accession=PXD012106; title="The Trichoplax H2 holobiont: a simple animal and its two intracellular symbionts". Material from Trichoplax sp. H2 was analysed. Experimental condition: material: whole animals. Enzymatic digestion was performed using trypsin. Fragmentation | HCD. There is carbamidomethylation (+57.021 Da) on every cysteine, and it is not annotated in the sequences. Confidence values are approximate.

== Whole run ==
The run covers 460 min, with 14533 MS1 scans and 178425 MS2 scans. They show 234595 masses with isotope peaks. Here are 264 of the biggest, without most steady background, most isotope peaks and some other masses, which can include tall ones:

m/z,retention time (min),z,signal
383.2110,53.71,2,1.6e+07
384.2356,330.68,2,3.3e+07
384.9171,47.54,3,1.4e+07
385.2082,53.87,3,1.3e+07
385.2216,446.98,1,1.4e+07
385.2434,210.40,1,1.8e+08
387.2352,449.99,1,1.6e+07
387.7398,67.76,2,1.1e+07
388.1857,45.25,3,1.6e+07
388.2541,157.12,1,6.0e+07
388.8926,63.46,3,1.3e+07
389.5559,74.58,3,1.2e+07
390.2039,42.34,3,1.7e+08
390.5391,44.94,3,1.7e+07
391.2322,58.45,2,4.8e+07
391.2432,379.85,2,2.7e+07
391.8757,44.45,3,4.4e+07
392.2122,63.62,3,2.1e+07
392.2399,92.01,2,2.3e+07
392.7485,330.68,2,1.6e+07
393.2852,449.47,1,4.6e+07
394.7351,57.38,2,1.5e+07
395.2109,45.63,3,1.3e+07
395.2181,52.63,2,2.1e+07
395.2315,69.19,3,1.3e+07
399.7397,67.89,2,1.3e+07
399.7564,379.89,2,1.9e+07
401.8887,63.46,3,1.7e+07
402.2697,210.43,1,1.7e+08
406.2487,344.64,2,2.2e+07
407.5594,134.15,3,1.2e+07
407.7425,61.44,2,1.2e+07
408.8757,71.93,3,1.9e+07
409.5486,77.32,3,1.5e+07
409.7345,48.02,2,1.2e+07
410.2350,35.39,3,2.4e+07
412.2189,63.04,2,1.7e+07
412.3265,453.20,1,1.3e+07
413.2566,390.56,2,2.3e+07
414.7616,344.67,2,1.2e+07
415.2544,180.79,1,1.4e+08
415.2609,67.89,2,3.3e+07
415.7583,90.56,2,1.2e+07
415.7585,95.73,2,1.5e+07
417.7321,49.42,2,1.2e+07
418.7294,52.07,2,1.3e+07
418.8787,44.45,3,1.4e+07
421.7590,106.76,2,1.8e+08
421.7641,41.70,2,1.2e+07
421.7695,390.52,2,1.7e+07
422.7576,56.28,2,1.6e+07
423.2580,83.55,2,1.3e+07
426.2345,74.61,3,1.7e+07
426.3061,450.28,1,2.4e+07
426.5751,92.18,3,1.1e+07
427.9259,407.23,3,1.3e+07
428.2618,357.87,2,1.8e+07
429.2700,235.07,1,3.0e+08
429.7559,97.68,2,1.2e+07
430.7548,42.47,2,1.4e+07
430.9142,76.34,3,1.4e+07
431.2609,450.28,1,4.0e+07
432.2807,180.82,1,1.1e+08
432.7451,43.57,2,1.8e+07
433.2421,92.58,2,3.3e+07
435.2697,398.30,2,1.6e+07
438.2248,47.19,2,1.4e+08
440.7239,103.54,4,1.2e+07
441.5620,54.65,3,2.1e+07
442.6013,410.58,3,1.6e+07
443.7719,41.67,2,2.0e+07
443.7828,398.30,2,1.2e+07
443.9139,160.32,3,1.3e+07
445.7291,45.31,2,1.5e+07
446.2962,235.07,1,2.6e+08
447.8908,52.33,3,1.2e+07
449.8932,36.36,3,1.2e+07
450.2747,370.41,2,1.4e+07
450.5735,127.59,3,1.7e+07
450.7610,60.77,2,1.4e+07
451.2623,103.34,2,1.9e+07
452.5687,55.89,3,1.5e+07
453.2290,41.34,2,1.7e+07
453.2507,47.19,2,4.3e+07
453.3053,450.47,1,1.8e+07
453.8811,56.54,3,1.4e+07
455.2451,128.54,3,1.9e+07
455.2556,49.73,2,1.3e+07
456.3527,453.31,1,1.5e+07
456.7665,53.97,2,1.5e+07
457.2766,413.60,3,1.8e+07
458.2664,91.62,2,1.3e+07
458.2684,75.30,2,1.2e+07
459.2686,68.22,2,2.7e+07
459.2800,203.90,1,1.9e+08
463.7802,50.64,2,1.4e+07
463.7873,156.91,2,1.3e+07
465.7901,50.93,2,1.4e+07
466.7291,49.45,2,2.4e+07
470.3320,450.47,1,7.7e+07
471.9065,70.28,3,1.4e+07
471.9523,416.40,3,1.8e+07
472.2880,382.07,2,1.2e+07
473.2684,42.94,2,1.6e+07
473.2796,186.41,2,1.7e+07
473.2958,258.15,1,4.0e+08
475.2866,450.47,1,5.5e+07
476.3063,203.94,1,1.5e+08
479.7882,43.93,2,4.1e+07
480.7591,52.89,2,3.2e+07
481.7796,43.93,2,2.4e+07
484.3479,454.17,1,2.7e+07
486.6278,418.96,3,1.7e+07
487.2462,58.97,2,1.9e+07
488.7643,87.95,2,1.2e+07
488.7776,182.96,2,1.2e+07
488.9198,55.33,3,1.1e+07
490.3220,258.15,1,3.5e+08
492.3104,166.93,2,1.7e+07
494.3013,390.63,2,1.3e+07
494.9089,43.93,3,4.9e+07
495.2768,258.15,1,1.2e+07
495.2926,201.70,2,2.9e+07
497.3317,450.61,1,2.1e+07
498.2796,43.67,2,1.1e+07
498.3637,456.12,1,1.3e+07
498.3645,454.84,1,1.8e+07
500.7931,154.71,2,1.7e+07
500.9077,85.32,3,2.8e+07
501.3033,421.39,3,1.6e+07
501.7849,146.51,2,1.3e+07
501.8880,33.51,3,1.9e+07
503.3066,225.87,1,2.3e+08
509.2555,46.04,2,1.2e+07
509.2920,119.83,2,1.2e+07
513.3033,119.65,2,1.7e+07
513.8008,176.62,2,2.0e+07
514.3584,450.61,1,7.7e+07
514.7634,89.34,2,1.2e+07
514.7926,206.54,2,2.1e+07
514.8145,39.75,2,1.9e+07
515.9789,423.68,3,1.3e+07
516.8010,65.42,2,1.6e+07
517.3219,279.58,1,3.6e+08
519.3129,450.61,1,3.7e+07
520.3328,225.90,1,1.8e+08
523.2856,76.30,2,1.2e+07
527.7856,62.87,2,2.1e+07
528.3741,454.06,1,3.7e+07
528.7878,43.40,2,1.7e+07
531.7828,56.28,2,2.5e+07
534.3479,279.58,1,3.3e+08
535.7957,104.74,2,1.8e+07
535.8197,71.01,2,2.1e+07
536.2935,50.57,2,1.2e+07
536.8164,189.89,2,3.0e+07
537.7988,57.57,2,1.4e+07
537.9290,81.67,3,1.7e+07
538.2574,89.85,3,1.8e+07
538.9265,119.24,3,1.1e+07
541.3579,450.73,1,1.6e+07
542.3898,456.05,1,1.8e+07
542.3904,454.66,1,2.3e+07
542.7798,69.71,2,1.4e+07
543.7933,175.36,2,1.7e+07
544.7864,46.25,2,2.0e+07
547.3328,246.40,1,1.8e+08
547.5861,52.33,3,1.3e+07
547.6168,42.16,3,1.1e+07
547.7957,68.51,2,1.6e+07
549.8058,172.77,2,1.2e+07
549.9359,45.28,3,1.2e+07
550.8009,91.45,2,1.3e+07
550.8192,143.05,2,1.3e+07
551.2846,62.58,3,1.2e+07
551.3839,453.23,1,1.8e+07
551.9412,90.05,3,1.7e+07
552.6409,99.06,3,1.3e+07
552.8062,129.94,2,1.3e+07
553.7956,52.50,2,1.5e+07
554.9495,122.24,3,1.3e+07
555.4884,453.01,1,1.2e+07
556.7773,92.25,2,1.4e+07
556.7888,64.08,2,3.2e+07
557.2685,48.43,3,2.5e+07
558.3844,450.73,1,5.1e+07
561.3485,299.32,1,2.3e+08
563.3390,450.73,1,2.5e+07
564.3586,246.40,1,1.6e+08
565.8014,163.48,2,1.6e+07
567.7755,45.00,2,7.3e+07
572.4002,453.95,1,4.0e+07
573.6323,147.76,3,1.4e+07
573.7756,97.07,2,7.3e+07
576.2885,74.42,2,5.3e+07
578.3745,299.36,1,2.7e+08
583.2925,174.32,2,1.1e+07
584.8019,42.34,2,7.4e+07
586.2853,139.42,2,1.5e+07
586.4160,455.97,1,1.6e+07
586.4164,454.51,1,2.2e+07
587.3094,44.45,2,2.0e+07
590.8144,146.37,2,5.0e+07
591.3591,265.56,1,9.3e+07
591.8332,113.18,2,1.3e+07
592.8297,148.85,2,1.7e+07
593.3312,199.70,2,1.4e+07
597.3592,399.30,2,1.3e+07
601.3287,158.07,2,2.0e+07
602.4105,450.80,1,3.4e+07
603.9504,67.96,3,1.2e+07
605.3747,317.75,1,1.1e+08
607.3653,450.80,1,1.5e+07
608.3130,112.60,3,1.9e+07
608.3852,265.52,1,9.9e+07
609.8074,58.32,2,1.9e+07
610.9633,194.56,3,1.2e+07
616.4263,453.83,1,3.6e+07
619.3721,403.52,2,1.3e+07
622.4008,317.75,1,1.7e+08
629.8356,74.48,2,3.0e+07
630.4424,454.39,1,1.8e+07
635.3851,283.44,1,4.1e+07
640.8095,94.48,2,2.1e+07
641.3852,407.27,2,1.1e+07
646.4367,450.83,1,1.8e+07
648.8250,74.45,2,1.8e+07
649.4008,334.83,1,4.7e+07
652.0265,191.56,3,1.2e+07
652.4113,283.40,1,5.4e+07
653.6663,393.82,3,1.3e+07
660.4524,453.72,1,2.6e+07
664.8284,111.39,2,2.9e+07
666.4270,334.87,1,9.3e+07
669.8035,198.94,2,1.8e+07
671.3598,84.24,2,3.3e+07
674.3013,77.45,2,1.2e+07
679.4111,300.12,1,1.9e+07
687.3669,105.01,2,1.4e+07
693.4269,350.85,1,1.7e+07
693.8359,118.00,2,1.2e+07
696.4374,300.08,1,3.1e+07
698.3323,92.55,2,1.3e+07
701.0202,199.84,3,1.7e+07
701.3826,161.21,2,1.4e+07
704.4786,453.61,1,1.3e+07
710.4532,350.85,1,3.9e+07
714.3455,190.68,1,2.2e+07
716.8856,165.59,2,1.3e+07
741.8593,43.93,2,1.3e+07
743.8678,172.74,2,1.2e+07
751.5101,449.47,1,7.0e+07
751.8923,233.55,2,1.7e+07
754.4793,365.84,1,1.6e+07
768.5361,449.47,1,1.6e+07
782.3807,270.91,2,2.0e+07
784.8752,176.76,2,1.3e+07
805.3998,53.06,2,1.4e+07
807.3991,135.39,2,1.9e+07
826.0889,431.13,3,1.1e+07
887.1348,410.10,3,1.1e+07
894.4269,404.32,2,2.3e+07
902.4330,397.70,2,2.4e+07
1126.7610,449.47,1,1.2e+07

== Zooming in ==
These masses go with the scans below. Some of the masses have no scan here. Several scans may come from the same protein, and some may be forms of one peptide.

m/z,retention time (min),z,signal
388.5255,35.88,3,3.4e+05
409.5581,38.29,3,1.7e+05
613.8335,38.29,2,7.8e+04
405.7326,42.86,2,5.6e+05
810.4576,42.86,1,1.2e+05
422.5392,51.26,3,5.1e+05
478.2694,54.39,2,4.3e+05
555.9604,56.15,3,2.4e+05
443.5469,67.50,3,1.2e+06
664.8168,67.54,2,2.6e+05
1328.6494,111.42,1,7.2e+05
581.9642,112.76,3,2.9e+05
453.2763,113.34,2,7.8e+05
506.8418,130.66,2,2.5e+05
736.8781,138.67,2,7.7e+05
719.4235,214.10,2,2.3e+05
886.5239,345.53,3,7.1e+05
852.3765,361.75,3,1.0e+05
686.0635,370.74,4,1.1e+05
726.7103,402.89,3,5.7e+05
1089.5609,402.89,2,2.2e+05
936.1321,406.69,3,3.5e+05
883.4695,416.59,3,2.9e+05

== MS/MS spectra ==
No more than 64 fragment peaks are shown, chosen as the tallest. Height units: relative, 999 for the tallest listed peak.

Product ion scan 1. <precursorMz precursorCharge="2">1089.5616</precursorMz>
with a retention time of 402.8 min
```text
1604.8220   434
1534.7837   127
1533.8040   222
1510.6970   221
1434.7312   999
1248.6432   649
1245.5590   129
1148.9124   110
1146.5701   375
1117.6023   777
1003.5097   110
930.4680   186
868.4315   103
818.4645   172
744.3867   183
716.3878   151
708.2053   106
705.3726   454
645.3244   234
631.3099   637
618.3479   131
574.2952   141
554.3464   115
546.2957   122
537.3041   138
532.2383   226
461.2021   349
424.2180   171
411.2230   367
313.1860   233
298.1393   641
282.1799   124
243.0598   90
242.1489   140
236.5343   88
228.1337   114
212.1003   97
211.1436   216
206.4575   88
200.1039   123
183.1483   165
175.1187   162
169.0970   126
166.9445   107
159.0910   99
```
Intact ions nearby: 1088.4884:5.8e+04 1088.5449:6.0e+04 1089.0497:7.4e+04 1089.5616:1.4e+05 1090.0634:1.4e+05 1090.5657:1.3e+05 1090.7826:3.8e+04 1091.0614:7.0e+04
Best hit: LPAEYAVWMGEILSTEQIK (99%)
Source protein: Xaa-Pro dipeptidase (TRIADDRAFT_23568, B3RVN9, Trichoplax adhaerens)
Interpreted peaks:
159.0910 immonium W
169.0970 int. PA
183.1483 a2
211.1436 b2
242.1489 int. QI
282.1799 b3
298.1393 int. PAE
411.2230 b4
461.2021 int. PAEY
532.2383 int. PAEYA
574.2952 b5
618.3479 y5
631.3099 int. PAEYAV
645.3244 b6
705.3726 y6
744.3867 b7
818.4645 y7
930.4680 b8
1117.6023 y10
1248.6432 y11
1434.7312 y12
1533.8040 y13
1604.8220 y14

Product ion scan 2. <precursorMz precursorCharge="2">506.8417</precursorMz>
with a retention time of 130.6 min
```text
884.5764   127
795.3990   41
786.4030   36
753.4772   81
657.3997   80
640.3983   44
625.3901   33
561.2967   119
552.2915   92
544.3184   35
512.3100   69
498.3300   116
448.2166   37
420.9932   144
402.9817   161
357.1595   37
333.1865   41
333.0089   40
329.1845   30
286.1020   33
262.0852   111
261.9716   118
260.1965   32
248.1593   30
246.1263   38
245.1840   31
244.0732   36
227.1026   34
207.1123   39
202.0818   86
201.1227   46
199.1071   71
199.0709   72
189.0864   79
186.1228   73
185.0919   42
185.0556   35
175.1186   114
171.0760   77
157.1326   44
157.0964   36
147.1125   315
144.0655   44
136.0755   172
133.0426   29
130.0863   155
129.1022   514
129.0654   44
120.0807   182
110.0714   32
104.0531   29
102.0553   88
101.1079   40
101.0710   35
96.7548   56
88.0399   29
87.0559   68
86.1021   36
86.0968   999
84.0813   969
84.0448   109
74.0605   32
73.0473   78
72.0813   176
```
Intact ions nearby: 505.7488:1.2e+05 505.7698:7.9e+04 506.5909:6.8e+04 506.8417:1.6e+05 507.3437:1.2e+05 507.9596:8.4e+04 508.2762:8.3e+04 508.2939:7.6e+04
Best hit: KPSTLLLLK (95%)
Source protein: Xaa-Pro dipeptidase (TRIADDRAFT_23568, B3RVN9, Trichoplax adhaerens)
Interpreted peaks:
74.0605 immonium T
84.0813 immonium K-NH3
86.0968 immonium L/I
101.1079 a1
129.1022 y1-H2O
130.0863 y1-NH3
147.1125 y1
199.1071 b4-NH3^2
260.1965 y2
498.3300 p-NH3^2
625.3901 int. PSTLLL
640.3983 b6
753.4772 b7
884.5764 y8

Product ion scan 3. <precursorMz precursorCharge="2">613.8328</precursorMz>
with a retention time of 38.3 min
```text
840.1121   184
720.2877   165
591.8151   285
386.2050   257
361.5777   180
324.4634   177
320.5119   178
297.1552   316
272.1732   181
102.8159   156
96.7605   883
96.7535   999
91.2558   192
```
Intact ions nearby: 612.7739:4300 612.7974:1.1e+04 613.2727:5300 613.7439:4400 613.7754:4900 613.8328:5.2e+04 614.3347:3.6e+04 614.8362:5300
Best hit: AATAAASTPGRPR (60%)
Source protein: RAD51 interacting motif domain-containing protein (TRIADDRAFT_61403, B3SAW4, Trichoplax adhaerens), if the peptide is right
Interpreted peaks:
272.1732 y2
297.1552 b4-H2O
386.2050 b5

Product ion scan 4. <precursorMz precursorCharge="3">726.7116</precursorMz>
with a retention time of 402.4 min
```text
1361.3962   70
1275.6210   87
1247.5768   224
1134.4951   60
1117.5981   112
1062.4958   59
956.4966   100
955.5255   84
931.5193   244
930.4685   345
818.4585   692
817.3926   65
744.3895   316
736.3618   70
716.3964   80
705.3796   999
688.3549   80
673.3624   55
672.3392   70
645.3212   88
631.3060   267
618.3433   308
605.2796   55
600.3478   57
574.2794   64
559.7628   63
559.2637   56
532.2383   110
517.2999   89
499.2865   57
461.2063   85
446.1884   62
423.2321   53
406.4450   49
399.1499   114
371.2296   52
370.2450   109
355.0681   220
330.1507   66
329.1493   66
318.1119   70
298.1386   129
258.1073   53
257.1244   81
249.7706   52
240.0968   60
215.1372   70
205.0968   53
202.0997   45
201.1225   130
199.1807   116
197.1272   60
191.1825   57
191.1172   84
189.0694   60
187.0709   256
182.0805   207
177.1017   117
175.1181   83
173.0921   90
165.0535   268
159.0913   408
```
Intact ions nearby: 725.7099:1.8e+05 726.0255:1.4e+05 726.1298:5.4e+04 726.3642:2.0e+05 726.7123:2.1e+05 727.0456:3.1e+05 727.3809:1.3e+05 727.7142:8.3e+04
The same neutral mass as scan 1, at another charge and at about the same time. The peaks in common include scan 1's b6, b7, b8, y5, y6, y7 and y10.
Best hit: LPAEYAVWMGEILSTEQIK (99%)
Source protein: Xaa-Pro dipeptidase (TRIADDRAFT_23568, B3RVN9, Trichoplax adhaerens)
Interpreted peaks:
159.0913 immonium W
187.0709 int. GE
189.0694 int. MG
201.1225 int. LS
240.0968 int. EQ-H2O
258.1073 int. EQ
298.1386 int. PAE
318.1119 int. MGE
370.2450 y3-H2O
371.2296 y3-NH3
446.1884 int. STEQ
499.2865 y4-H2O
517.2999 y4
532.2383 int. PAEYA
574.2794 b5
618.3433 y5
631.3060 int. PAEYAV
645.3212 b6
688.3549 y6-NH3
705.3796 y6
716.3964 a7
744.3895 b7
818.4585 y7
930.4685 b8
1117.5981 y10
1247.5768 b11

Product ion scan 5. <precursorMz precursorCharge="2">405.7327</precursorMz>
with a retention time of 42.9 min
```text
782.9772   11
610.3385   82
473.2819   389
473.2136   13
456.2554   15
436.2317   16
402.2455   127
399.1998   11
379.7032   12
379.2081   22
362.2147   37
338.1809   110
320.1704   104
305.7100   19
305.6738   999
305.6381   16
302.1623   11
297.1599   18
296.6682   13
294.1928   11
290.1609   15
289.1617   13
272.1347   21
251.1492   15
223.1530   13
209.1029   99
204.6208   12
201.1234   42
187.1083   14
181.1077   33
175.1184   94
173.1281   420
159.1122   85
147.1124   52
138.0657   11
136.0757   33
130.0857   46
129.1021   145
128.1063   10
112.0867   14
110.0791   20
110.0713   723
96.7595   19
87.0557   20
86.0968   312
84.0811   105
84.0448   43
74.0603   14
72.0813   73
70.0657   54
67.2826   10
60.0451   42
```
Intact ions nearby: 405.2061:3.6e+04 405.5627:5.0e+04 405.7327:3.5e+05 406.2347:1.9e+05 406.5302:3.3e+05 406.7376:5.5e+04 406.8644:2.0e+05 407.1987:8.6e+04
Best hit: SLHALNR (99%)
Source protein: Xaa-Pro dipeptidase (TRIADDRAFT_23568, B3RVN9, Trichoplax adhaerens)
Interpreted peaks:
60.0451 a1
86.0968 immonium L/I
87.0557 immonium N
110.0713 immonium H
112.0867 immonium R-NH3
173.1281 a2
175.1184 y1
181.1077 int. HA-CO
201.1234 b2
209.1029 int. HA
223.1530 int. LH-CO
251.1492 int. LH
272.1347 y2-NH3
289.1617 y2
297.1599 y5-NH3^2
305.6738 y5^2
320.1704 b3-H2O
338.1809 b3
362.2147 y6^2
402.2455 y3
436.2317 int. HALN
456.2554 y4-NH3
473.2819 y4
610.3385 y5

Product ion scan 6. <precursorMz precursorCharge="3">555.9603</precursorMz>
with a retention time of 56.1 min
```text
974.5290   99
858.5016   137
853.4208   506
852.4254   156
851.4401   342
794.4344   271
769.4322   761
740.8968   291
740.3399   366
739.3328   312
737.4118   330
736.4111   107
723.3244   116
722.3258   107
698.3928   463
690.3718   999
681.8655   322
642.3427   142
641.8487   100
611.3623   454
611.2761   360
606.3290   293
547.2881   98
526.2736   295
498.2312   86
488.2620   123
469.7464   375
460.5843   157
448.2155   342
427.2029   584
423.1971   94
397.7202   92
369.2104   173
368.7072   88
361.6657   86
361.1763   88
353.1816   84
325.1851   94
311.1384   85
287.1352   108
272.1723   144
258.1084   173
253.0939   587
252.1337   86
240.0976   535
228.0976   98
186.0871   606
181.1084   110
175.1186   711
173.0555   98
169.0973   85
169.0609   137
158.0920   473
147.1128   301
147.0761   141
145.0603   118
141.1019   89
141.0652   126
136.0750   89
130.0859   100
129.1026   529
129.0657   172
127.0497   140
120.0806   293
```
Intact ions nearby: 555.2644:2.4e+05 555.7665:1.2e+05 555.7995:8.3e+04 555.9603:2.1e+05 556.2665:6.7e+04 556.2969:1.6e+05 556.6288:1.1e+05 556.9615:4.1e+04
Best hit: NATPATNNLASPNKPR (99%)
Source protein: RAD51 interacting motif domain-containing protein (TRIADDRAFT_61403, B3SAW4, Trichoplax adhaerens)
Interpreted peaks:
158.0920 a2
169.0609 b2-NH3
175.1186 y1
186.0871 b2
272.1723 y2
287.1352 b3
369.2104 int. LASP
460.5843 y13^3
498.2312 int. PATNN
547.2881 y10-NH3^2
606.3290 y11^2
611.3623 y5
641.8487 y12^2
681.8655 y13-NH3^2
690.3718 y13^2
698.3928 y6
740.8968 y14^2
769.4322 y7
Apparently also in the isolation window: EQIQYSGER [z=2] - b2 258.1084, y4 448.2155, y5 611.2761, y6 739.3328, y7 852.4254

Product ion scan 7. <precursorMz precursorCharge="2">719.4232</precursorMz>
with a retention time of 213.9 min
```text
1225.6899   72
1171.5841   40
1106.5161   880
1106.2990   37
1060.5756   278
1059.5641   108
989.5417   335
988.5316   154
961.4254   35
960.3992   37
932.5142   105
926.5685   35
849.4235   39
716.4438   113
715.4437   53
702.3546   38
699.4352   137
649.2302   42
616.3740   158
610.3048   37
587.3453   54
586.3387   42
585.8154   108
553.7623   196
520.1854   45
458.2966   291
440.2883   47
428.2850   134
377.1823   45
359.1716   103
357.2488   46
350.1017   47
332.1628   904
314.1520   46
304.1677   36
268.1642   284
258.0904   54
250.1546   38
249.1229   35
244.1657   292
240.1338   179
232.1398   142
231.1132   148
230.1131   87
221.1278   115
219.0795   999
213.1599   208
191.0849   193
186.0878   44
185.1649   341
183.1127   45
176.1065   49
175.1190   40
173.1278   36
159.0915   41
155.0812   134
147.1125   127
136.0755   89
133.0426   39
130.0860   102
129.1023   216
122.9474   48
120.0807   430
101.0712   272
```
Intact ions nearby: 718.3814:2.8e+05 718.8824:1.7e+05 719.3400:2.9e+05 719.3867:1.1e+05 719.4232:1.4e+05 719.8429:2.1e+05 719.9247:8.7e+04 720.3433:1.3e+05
Best hit: LVANNNLLTQLPK (85%)
Source protein: Disease resistance R13L4/SHOC-2-like LRR domain-containing protein (TRIADDRAFT_51723, B3RKQ5, Trichoplax adhaerens)
Interpreted peaks:
101.0712 immonium Q
129.1023 y1-H2O
130.0860 y1-NH3
147.1125 y1
185.1649 a2
213.1599 b2
244.1657 y2
357.2488 y3
699.4352 y6
926.5685 y8
1225.6899 y11

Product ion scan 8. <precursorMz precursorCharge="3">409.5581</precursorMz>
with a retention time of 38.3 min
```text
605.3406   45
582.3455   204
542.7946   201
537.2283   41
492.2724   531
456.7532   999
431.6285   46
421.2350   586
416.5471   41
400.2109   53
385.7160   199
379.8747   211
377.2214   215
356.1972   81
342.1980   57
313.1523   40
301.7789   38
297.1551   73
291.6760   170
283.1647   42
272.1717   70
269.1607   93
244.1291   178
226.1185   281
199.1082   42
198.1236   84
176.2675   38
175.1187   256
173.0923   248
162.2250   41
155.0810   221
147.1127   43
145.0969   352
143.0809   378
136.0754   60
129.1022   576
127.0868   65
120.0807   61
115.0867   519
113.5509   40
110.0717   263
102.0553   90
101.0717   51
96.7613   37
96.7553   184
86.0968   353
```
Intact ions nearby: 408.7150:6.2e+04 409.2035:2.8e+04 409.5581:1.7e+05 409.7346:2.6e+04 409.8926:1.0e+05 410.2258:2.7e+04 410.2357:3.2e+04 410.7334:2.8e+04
Best hit: AATAAASTPGRPR (99%)
Source protein: RAD51 interacting motif domain-containing protein (TRIADDRAFT_61403, B3SAW4, Trichoplax adhaerens)
Interpreted peaks:
115.0867 a2
127.0868 int. PG-CO
143.0809 b2
145.0969 int. AT-CO
155.0810 int. PG
173.0923 int. AT
175.1187 y1
199.1082 int. TP
226.1185 b3-H2O
244.1291 b3
272.1717 y2
283.1647 y5-NH3^2
291.6760 y5^2
297.1551 b4-H2O
342.1980 y6^2
385.7160 y7^2
421.2350 y8^2
456.7532 y9^2
492.2724 y10^2
542.7946 y11^2
582.3455 y5

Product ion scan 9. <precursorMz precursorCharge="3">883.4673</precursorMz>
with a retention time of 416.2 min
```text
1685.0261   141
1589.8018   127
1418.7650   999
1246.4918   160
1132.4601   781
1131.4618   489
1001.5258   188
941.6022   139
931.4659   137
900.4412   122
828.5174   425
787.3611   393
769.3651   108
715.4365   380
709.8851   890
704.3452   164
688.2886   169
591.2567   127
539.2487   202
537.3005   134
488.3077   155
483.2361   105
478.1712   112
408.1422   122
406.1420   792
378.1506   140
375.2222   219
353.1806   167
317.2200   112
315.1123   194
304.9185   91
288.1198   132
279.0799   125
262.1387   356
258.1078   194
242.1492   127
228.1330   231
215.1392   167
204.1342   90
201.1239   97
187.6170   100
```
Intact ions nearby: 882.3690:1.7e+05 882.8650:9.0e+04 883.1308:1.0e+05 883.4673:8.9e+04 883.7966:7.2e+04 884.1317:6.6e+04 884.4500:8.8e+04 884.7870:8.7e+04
Best hit: ELQEGMVITVEPGCYLINILLDK as its M+1 isotope (90%)
Source protein: Xaa-Pro dipeptidase (TRIADDRAFT_23568, B3RVN9, Trichoplax adhaerens)
Interpreted peaks:
201.1239 int. TV
215.1392 a2
228.1330 int. IN
242.1492 int. LQ
258.1078 int. QE
262.1387 y2
315.1123 int. PGC
353.1806 b3-H2O
375.2222 y3
478.1712 int. PGCY
488.3077 y4
539.2487 b5-H2O
591.2567 int. PGCYL
688.2886 b6
704.3452 int. PGCYLI
709.8851 y12^2
715.4365 y6
787.3611 b7
828.5174 y7
900.4412 b8
941.6022 y8
1418.7650 y12

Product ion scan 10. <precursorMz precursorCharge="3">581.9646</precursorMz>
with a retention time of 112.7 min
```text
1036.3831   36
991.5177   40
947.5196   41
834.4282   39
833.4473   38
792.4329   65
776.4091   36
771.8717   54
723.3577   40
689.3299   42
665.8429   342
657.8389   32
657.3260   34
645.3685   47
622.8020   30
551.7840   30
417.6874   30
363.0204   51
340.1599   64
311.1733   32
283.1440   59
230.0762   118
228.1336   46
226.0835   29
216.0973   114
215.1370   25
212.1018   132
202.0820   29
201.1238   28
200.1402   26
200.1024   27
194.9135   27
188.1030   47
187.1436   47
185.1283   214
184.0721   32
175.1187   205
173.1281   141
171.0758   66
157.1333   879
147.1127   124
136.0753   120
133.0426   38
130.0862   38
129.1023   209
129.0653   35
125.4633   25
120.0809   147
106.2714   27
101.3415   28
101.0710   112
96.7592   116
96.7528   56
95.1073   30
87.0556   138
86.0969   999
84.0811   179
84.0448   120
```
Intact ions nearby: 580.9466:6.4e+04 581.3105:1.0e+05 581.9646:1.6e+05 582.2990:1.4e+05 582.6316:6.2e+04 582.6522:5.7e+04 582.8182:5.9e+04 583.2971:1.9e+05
Best hit: ALNDPNQAQFLNKDR (99%)
Source protein: Xaa-Pro dipeptidase (TRIADDRAFT_23568, B3RVN9, Trichoplax adhaerens)
Interpreted peaks:
84.0448 immonium Q-NH3
84.0811 immonium K-NH3
86.0969 immonium L/I
87.0556 immonium N
101.0710 immonium Q
120.0809 immonium F
157.1333 a2
175.1187 y1
185.1283 b2
200.1024 int. QA
200.1402 int. LN-CO
202.0820 int. ND-CO
212.1018 int. PN
228.1336 int. LN
230.0762 int. ND
340.1599 int. PNQ
551.7840 y9-NH3^2
645.3685 y5
657.3260 y11-NH3^2
665.8429 y11^2
723.3577 y12^2
771.8717 y13-NH3^2
792.4329 y6
991.5177 y8

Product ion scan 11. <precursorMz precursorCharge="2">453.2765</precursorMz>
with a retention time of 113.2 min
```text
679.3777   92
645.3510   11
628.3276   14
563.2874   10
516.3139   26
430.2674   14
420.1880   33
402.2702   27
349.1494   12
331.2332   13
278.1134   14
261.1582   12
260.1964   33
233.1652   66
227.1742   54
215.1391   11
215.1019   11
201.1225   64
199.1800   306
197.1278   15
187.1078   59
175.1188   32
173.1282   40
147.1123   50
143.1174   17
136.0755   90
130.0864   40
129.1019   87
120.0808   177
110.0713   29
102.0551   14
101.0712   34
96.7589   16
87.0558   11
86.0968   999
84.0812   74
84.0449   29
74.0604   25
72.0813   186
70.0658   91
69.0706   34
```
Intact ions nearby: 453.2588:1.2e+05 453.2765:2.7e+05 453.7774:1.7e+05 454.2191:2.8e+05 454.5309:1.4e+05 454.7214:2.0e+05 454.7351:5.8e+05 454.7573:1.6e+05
Best hit: IIYNAALK (99%)
Source protein: Xaa-Pro dipeptidase (TRIADDRAFT_23568, B3RVN9, Trichoplax adhaerens)
Interpreted peaks:
84.0812 immonium K-NH3
86.0968 immonium L/I
87.0558 immonium N
129.1019 y1-H2O
130.0864 y1-NH3
136.0755 immonium Y
147.1123 y1
199.1800 a2
227.1742 b2
260.1964 y2
278.1134 int. YN
331.2332 y3
349.1494 int. YNA
402.2702 y4
420.1880 int. YNAA
516.3139 y5
679.3777 y6

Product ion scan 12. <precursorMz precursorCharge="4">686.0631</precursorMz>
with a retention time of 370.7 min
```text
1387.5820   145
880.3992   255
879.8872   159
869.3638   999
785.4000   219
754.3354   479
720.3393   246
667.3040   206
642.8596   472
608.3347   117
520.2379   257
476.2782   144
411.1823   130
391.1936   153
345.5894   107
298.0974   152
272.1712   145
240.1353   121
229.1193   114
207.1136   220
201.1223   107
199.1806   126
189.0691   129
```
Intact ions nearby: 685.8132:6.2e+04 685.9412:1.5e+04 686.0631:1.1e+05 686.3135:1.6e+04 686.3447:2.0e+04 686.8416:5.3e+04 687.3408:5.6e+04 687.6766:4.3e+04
Best hit: GKNTDSGLHTIEADFDGIDSFETDR as its M+1 isotope (90%)
Source protein: Xaa-Pro dipeptidase (TRIADDRAFT_23568, B3RVN9, Trichoplax adhaerens)
Interpreted peaks:
201.1223 int. ID-CO
229.1193 int. ID
272.1712 a3
391.1936 y3
520.2379 y4
667.3040 y5
720.3393 b14^2
754.3354 y6
869.3638 y7

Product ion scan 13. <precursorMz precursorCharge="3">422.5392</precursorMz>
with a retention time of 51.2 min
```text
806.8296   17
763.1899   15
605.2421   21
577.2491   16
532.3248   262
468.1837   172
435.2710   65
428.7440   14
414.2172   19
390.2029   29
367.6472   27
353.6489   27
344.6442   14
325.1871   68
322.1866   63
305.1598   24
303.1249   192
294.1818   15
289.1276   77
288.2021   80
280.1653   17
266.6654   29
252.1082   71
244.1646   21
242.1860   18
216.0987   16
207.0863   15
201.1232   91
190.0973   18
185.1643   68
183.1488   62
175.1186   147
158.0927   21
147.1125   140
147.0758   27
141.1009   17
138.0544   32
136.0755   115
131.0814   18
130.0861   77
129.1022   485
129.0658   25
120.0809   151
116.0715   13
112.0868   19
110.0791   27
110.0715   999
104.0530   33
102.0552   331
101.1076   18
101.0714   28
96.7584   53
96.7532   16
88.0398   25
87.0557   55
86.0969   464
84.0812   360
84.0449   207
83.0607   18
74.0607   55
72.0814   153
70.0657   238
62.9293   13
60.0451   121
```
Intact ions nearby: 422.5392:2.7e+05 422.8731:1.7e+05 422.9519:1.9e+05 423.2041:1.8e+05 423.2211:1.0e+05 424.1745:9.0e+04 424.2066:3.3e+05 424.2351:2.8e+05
Best hit: HNTDHEPLFR (99%)
Source protein: Xaa-Pro dipeptidase (TRIADDRAFT_23568, B3RVN9, Trichoplax adhaerens)
Interpreted peaks:
70.0657 immonium P
74.0607 immonium T
84.0449 immonium E-H2O
86.0969 immonium L/I
87.0557 immonium N
88.0398 immonium D
102.0552 immonium E
110.0715 immonium H
112.0868 immonium R-NH3
120.0809 immonium F
158.0927 y1-NH3
175.1186 y1
216.0987 int. NT
252.1082 b2
266.6654 y4^2
303.1249 b5^2
305.1598 y2-NH3
322.1866 y2
367.6472 b6^2
435.2710 y3
468.1837 b4
532.3248 y4
577.2491 a5
605.2421 b5

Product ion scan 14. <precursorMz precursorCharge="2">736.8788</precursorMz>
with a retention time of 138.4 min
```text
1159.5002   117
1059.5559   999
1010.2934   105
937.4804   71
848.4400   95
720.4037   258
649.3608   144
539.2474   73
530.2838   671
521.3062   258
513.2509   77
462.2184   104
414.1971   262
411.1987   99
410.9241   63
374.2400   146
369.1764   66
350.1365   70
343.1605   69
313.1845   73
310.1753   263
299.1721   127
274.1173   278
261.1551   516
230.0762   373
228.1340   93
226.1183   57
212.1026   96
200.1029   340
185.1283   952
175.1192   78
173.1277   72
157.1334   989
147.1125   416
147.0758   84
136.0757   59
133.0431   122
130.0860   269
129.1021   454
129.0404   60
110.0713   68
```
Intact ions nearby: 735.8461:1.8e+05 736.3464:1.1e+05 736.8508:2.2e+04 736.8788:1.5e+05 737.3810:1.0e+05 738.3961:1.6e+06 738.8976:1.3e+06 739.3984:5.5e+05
Relative to scan 10, this peptide measures about 271.13 Da lighter. The peaks in common include that scan's b2. Shifted by that mass, divided by the ion's charge: scan 10's y5 to 374.2400 (y3 here), y6 to 521.3062 (y4 here), y8 to 720.4037 (y6 here), y11^2 to 530.2838 (y9^2 here).
Best hit: ALNDPNQAQFLNK (99%)
Source protein: Xaa-Pro dipeptidase (TRIADDRAFT_23568, B3RVN9, Trichoplax adhaerens)
Interpreted peaks:
129.1021 y1-H2O
130.0860 y1-NH3
147.1125 y1
157.1334 a2
185.1283 b2
200.1029 int. QA
212.1026 int. PN
228.1340 int. LN
230.0762 int. ND
261.1551 y2
299.1721 b3
343.1605 int. LND
374.2400 y3
411.1987 int. PNQA
414.1971 b4
521.3062 y4
530.2838 y9^2
649.3608 y5
720.4037 y6
1059.5559 y9

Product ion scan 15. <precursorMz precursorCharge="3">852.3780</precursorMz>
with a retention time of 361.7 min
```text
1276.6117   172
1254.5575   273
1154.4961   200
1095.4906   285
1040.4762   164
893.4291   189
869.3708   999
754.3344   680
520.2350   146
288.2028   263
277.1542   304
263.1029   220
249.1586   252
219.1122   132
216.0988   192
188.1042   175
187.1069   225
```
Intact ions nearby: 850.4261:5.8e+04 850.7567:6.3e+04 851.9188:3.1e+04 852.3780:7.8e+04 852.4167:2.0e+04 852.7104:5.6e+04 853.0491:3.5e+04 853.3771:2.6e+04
Best hit: NTDSGLHTIEADFDGIDSFETDR (90%)
Source protein: Xaa-Pro dipeptidase (TRIADDRAFT_23568, B3RVN9, Trichoplax adhaerens)
Interpreted peaks:
188.1042 a2
216.0988 b2
263.1029 int. DF
520.2350 y4
754.3344 y6
869.3708 y7
1154.4961 y10
1254.5575 b12

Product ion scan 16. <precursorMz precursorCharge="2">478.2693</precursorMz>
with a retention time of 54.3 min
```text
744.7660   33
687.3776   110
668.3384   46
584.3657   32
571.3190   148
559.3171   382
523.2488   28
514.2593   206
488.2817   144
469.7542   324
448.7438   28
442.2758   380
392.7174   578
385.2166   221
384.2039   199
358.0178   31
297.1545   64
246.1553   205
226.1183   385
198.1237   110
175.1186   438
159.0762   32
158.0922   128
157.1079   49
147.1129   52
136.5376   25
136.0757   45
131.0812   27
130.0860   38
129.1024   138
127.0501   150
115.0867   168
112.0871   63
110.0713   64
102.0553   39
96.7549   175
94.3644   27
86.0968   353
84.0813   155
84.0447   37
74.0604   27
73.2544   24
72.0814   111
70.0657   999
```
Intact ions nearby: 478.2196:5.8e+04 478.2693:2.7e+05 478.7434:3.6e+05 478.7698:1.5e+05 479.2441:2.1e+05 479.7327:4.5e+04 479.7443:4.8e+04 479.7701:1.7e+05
Best hit: RIDEPGIR (95%)
Source protein: Xaa-Pro dipeptidase (TRIADDRAFT_23568, B3RVN9, Trichoplax adhaerens)
Interpreted peaks:
70.0657 immonium P
84.0447 immonium E-H2O
86.0968 immonium L/I
102.0553 immonium E
112.0871 immonium R-NH3
157.1079 y1-H2O
158.0922 y1-NH3
175.1186 y1
297.1545 b5-H2O^2
385.2166 b3
442.2758 y4
469.7542 p-NH3^2
514.2593 b4
571.3190 y5
668.3384 b6

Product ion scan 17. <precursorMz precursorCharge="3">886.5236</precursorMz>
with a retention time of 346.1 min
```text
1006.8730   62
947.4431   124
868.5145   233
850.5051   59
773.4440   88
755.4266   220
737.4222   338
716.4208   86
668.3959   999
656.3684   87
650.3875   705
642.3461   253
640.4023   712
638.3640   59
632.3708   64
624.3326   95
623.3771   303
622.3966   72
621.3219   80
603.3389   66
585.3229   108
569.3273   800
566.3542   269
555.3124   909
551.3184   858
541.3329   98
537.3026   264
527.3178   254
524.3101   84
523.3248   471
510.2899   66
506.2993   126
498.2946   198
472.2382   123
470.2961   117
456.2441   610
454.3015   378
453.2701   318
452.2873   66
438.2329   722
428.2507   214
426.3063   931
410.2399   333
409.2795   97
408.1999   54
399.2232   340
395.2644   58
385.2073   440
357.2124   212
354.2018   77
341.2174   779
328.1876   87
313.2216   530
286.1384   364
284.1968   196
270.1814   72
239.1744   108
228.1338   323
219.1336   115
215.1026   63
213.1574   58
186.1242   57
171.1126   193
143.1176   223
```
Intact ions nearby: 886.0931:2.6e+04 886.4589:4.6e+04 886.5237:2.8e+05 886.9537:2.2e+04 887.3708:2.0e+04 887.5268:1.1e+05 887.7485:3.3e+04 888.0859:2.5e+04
Best hit: INLDKIKPNRPRPRWNVTVVNK (30%)
Source protein: RAD51 interacting motif domain-containing protein (TRIADDRAFT_61403, B3SAW4, Trichoplax adhaerens), if the peptide is right
Interpreted peaks:
228.1338 b2
313.2216 a3
341.2174 b3
357.2124 int. LDK
428.2507 a4
438.2329 b4-H2O
453.2701 b8-NH3^2
456.2441 b4
470.2961 int. LDKI
510.2899 b9-NH3^2
755.4266 y7-H2O
773.4440 y7

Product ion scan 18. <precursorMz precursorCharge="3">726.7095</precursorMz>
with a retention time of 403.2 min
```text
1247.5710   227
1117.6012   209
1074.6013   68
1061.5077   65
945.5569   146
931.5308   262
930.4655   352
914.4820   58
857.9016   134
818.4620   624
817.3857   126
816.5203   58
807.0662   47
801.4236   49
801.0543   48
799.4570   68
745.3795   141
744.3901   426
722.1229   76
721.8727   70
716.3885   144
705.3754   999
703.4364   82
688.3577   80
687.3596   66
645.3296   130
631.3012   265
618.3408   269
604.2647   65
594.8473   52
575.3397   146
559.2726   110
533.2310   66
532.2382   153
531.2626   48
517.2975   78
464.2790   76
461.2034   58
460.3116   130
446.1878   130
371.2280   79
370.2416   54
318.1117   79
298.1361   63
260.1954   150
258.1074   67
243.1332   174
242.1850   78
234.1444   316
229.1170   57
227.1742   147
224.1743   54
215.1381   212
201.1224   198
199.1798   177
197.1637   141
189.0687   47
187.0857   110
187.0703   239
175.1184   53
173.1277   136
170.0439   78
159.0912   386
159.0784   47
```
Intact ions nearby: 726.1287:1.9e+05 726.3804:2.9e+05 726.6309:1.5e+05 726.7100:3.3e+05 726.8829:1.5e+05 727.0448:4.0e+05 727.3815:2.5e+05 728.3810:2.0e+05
The same neutral mass as scan 1, at another charge and at about the same time. The peaks in common include scan 1's b6, b7, b8, y5, y6, y7 and y10.
Best hit: LPAEYAVWMGEILSTEQIK (99%)
Source protein: Xaa-Pro dipeptidase (TRIADDRAFT_23568, B3RVN9, Trichoplax adhaerens)
Interpreted peaks:
159.0912 immonium W
173.1277 int. LS-CO
187.0703 int. GE
189.0687 int. MG
199.1798 int. IL-CO
201.1224 int. LS
215.1381 int. EI-CO
227.1742 int. IL
242.1850 y2-H2O
243.1332 int. EI
258.1074 int. EQ
260.1954 y2
298.1361 int. PAE
318.1117 int. MGE
370.2416 y3-H2O
371.2280 y3-NH3
446.1878 int. STEQ
461.2034 int. PAEY
517.2975 y4
532.2382 int. PAEYA
618.3408 y5
631.3012 int. PAEYAV
645.3296 b6
687.3596 y6-H2O
688.3577 y6-NH3
705.3754 y6
744.3901 b7
801.4236 y7-NH3
818.4620 y7
930.4655 b8
931.5308 y8
1061.5077 b9
1117.6012 y10
1247.5710 b11

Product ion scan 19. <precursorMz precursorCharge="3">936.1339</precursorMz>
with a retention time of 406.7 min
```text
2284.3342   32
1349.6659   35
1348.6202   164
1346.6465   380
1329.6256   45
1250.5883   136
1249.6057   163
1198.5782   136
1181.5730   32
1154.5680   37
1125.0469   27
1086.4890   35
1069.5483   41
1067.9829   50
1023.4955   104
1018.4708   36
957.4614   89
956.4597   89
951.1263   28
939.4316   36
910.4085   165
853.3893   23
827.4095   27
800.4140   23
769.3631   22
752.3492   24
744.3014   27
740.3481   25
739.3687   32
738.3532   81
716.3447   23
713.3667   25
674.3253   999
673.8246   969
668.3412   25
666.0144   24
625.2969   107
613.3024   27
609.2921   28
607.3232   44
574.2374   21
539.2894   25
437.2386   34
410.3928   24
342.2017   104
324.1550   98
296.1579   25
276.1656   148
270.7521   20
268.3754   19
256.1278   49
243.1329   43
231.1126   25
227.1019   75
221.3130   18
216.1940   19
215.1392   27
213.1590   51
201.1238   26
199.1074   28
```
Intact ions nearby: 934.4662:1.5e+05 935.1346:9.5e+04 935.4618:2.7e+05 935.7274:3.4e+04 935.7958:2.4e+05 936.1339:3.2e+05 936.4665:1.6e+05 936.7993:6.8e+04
Best hit: VLEIEENELEFLPPEIGDMSMLTR as its M+2 isotope (99%)
Source protein: Disease resistance R13L4/SHOC-2-like LRR domain-containing protein (TRIADDRAFT_51723, B3RKQ5, Trichoplax adhaerens)
Interpreted peaks:
199.1074 int. PE-CO
213.1590 b2
215.1392 int. LT
227.1019 int. PE
243.1329 int. LE
276.1656 y2
324.1550 int. PPE
342.2017 b3
437.2386 int. LPPE
607.3232 y5
625.2969 y11^2
673.8246 y12^2
674.3253 y12^2 13C
713.3667 b6
738.3532 y6
827.4095 b7
853.3893 y7
910.4085 y8
939.4316 b8-NH3
956.4597 b8
957.4614 b8 13C
1023.4955 y9
1069.5483 b9
1198.5782 b10
1249.6057 y11
1329.6256 y12-NH3
1346.6465 y12

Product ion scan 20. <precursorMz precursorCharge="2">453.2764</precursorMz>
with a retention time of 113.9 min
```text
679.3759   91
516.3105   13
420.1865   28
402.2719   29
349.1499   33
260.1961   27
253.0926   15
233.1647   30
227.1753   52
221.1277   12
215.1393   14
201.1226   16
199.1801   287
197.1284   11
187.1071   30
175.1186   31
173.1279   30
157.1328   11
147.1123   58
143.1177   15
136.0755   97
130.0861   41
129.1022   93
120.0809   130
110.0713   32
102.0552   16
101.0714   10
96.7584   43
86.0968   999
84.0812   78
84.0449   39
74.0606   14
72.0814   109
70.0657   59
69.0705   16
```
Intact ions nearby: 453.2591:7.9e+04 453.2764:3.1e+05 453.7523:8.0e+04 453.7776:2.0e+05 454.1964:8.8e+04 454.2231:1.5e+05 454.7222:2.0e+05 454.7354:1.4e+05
Same precursor as scan 11. Shared peaks include that scan's b2, y1, y2, y4, y5 and y6.
Best hit: IIYNAALK (98%)
Source protein: Xaa-Pro dipeptidase (TRIADDRAFT_23568, B3RVN9, Trichoplax adhaerens)
Interpreted peaks:
84.0812 immonium K-NH3
86.0968 immonium L/I
129.1022 y1-H2O
130.0861 y1-NH3
136.0755 immonium Y
147.1123 y1
199.1801 a2
227.1753 b2
260.1961 y2
349.1499 int. YNA
402.2719 y4
420.1865 int. YNAA
516.3105 y5
679.3759 y6

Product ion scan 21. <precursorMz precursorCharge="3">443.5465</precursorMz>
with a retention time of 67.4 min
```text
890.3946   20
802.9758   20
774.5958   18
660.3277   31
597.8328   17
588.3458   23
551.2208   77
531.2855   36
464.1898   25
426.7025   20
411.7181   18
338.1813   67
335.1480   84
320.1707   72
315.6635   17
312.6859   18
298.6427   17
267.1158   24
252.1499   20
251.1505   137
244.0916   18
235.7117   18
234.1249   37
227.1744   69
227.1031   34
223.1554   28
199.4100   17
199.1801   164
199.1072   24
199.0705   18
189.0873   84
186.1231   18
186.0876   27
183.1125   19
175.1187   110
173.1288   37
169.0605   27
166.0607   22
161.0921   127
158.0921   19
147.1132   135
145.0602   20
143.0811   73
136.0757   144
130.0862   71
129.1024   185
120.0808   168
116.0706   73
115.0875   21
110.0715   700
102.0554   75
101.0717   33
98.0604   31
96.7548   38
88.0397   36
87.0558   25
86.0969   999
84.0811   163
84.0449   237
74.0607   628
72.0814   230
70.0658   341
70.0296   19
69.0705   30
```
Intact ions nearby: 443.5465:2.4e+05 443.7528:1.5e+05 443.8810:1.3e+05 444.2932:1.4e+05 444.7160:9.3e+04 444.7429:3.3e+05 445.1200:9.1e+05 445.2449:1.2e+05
Best hit: TSLHPEISECR (95%)
Source protein: Xaa-Pro dipeptidase (TRIADDRAFT_23568, B3RVN9, Trichoplax adhaerens)
Interpreted peaks:
70.0658 immonium P
74.0607 a1
84.0449 immonium E-H2O
86.0969 immonium L/I
102.0554 immonium E
110.0715 immonium H
158.0921 y1-NH3
161.0921 a2
175.1187 y1
189.0873 b2
199.1072 int. PE-CO
223.1554 int. LH-CO
227.1031 int. PE
251.1505 int. LH
320.1707 int. SLH-H2O
335.1480 y2
338.1813 int. SLH
464.1898 y3
551.2208 y4
890.3946 y7

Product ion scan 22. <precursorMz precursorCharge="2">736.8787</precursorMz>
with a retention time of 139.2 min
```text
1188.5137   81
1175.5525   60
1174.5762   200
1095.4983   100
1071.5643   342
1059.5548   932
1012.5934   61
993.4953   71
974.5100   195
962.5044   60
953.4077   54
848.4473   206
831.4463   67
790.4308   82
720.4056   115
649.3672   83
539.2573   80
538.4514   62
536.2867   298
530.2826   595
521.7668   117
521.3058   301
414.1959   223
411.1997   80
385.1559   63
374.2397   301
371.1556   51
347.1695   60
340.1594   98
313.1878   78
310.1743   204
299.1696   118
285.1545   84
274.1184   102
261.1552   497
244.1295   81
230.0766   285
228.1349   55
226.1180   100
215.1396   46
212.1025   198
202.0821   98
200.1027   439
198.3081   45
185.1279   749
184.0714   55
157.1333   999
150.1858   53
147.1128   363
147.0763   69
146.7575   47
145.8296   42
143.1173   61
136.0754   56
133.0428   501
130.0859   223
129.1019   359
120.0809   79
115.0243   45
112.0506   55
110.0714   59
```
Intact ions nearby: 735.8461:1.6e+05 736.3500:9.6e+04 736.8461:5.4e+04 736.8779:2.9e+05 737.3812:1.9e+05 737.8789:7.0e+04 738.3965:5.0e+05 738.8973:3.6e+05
Same precursor as scan 14. Shared peaks include scan 14's y1, y2, y3, y4, y5, y6, y9 and y9^2.
Best hit: ALNDPNQAQFLNK (99%)
Source protein: Xaa-Pro dipeptidase (TRIADDRAFT_23568, B3RVN9, Trichoplax adhaerens)
Interpreted peaks:
120.0809 immonium F
129.1019 y1-H2O
130.0859 y1-NH3
147.1128 y1
157.1333 a2
185.1279 b2
200.1027 int. QA
202.0821 int. ND-CO
212.1025 int. PN
228.1349 int. LN
230.0766 int. ND
244.1295 y2-NH3
261.1552 y2
299.1696 b3
340.1594 int. PNQ
347.1695 int. AQF
374.2397 y3
411.1997 int. PNQA
414.1959 b4
521.3058 y4
521.7668 y9-NH3^2
530.2826 y9^2
539.2573 int. PNQAQ
649.3672 y5
720.4056 y6
831.4463 y7-NH3
848.4473 y7
962.5044 y8
1059.5548 y9
1174.5762 y10

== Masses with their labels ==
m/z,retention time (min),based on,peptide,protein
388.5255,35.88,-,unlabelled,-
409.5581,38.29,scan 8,AATAAASTPGRPR,RAD51 interacting motif domain-containing protein (B3SAW4)
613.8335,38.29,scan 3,AATAAASTPGRPR (uncertain),"RAD51 interacting motif domain-containing protein (B3SAW4), if the peptide is right"
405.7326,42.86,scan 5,SLHALNR,Xaa-Pro dipeptidase (B3RVN9)
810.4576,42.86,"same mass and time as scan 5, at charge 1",SLHALNR,Xaa-Pro dipeptidase (B3RVN9)
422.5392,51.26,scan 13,HNTDHEPLFR,Xaa-Pro dipeptidase (B3RVN9)
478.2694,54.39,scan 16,RIDEPGIR,Xaa-Pro dipeptidase (B3RVN9)
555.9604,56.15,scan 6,NATPATNNLASPNKPR,RAD51 interacting motif domain-containing protein (B3SAW4)
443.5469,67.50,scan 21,TSLHPEISECR,Xaa-Pro dipeptidase (B3RVN9)
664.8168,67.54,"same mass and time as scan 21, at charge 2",TSLHPEISECR,Xaa-Pro dipeptidase (B3RVN9)
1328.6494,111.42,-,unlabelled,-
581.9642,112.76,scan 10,ALNDPNQAQFLNKDR,Xaa-Pro dipeptidase (B3RVN9)
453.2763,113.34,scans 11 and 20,IIYNAALK,Xaa-Pro dipeptidase (B3RVN9)
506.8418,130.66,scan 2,KPSTLLLLK,Xaa-Pro dipeptidase (B3RVN9)
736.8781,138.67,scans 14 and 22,ALNDPNQAQFLNK,Xaa-Pro dipeptidase (B3RVN9)
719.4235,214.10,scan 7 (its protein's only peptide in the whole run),LVANNNLLTQLPK,Disease resistance R13L4/SHOC-2-like LRR domain-containing protein (B3RKQ5) (rests on one peptide)
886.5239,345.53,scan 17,INLDKIKPNRPRPRWNVTVVNK (only a guess),"RAD51 interacting motif domain-containing protein (B3SAW4), if the peptide is right"
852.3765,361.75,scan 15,NTDSGLHTIEADFDGIDSFETDR,Xaa-Pro dipeptidase (B3RVN9)
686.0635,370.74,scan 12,GKNTDSGLHTIEADFDGIDSFETDR as its M+1 isotope,Xaa-Pro dipeptidase (B3RVN9)
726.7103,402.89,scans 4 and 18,LPAEYAVWMGEILSTEQIK,Xaa-Pro dipeptidase (B3RVN9)
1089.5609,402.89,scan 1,LPAEYAVWMGEILSTEQIK,Xaa-Pro dipeptidase (B3RVN9)
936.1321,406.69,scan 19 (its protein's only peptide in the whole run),VLEIEENELEFLPPEIGDMSMLTR as its M+2 isotope,Disease resistance R13L4/SHOC-2-like LRR domain-containing protein (B3RKQ5) (rests on one peptide)
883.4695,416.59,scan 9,ELQEGMVITVEPGCYLINILLDK as its M+1 isotope,Xaa-Pro dipeptidase (B3RVN9)

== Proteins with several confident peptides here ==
- Scans 1, 2, 4, 5, 9, 10, 11, 12, 13, 14, 15, 16, 18, 20, 21 and 22: 12 peptides of Xaa-Pro dipeptidase (TRIADDRAFT_23568, B3RVN9, Trichoplax adhaerens). These scans cover residues 14-20, 49-58, 92-110, 132-176, 296-303, 380-387 and 394-431 of its 475 residues.
- Scans 6 and 8: 2 peptides of RAD51 interacting motif domain-containing protein (TRIADDRAFT_61403, B3SAW4, Trichoplax adhaerens). These scans cover residues 52-67 and 148-160 of its 354 residues. Scans 3 and 17 may belong here too.
- Scans 7 and 19: 2 peptides of Disease resistance R13L4/SHOC-2-like LRR domain-containing protein (TRIADDRAFT_51723, B3RKQ5, Trichoplax adhaerens). These scans cover residues 276-312 of its 424 residues.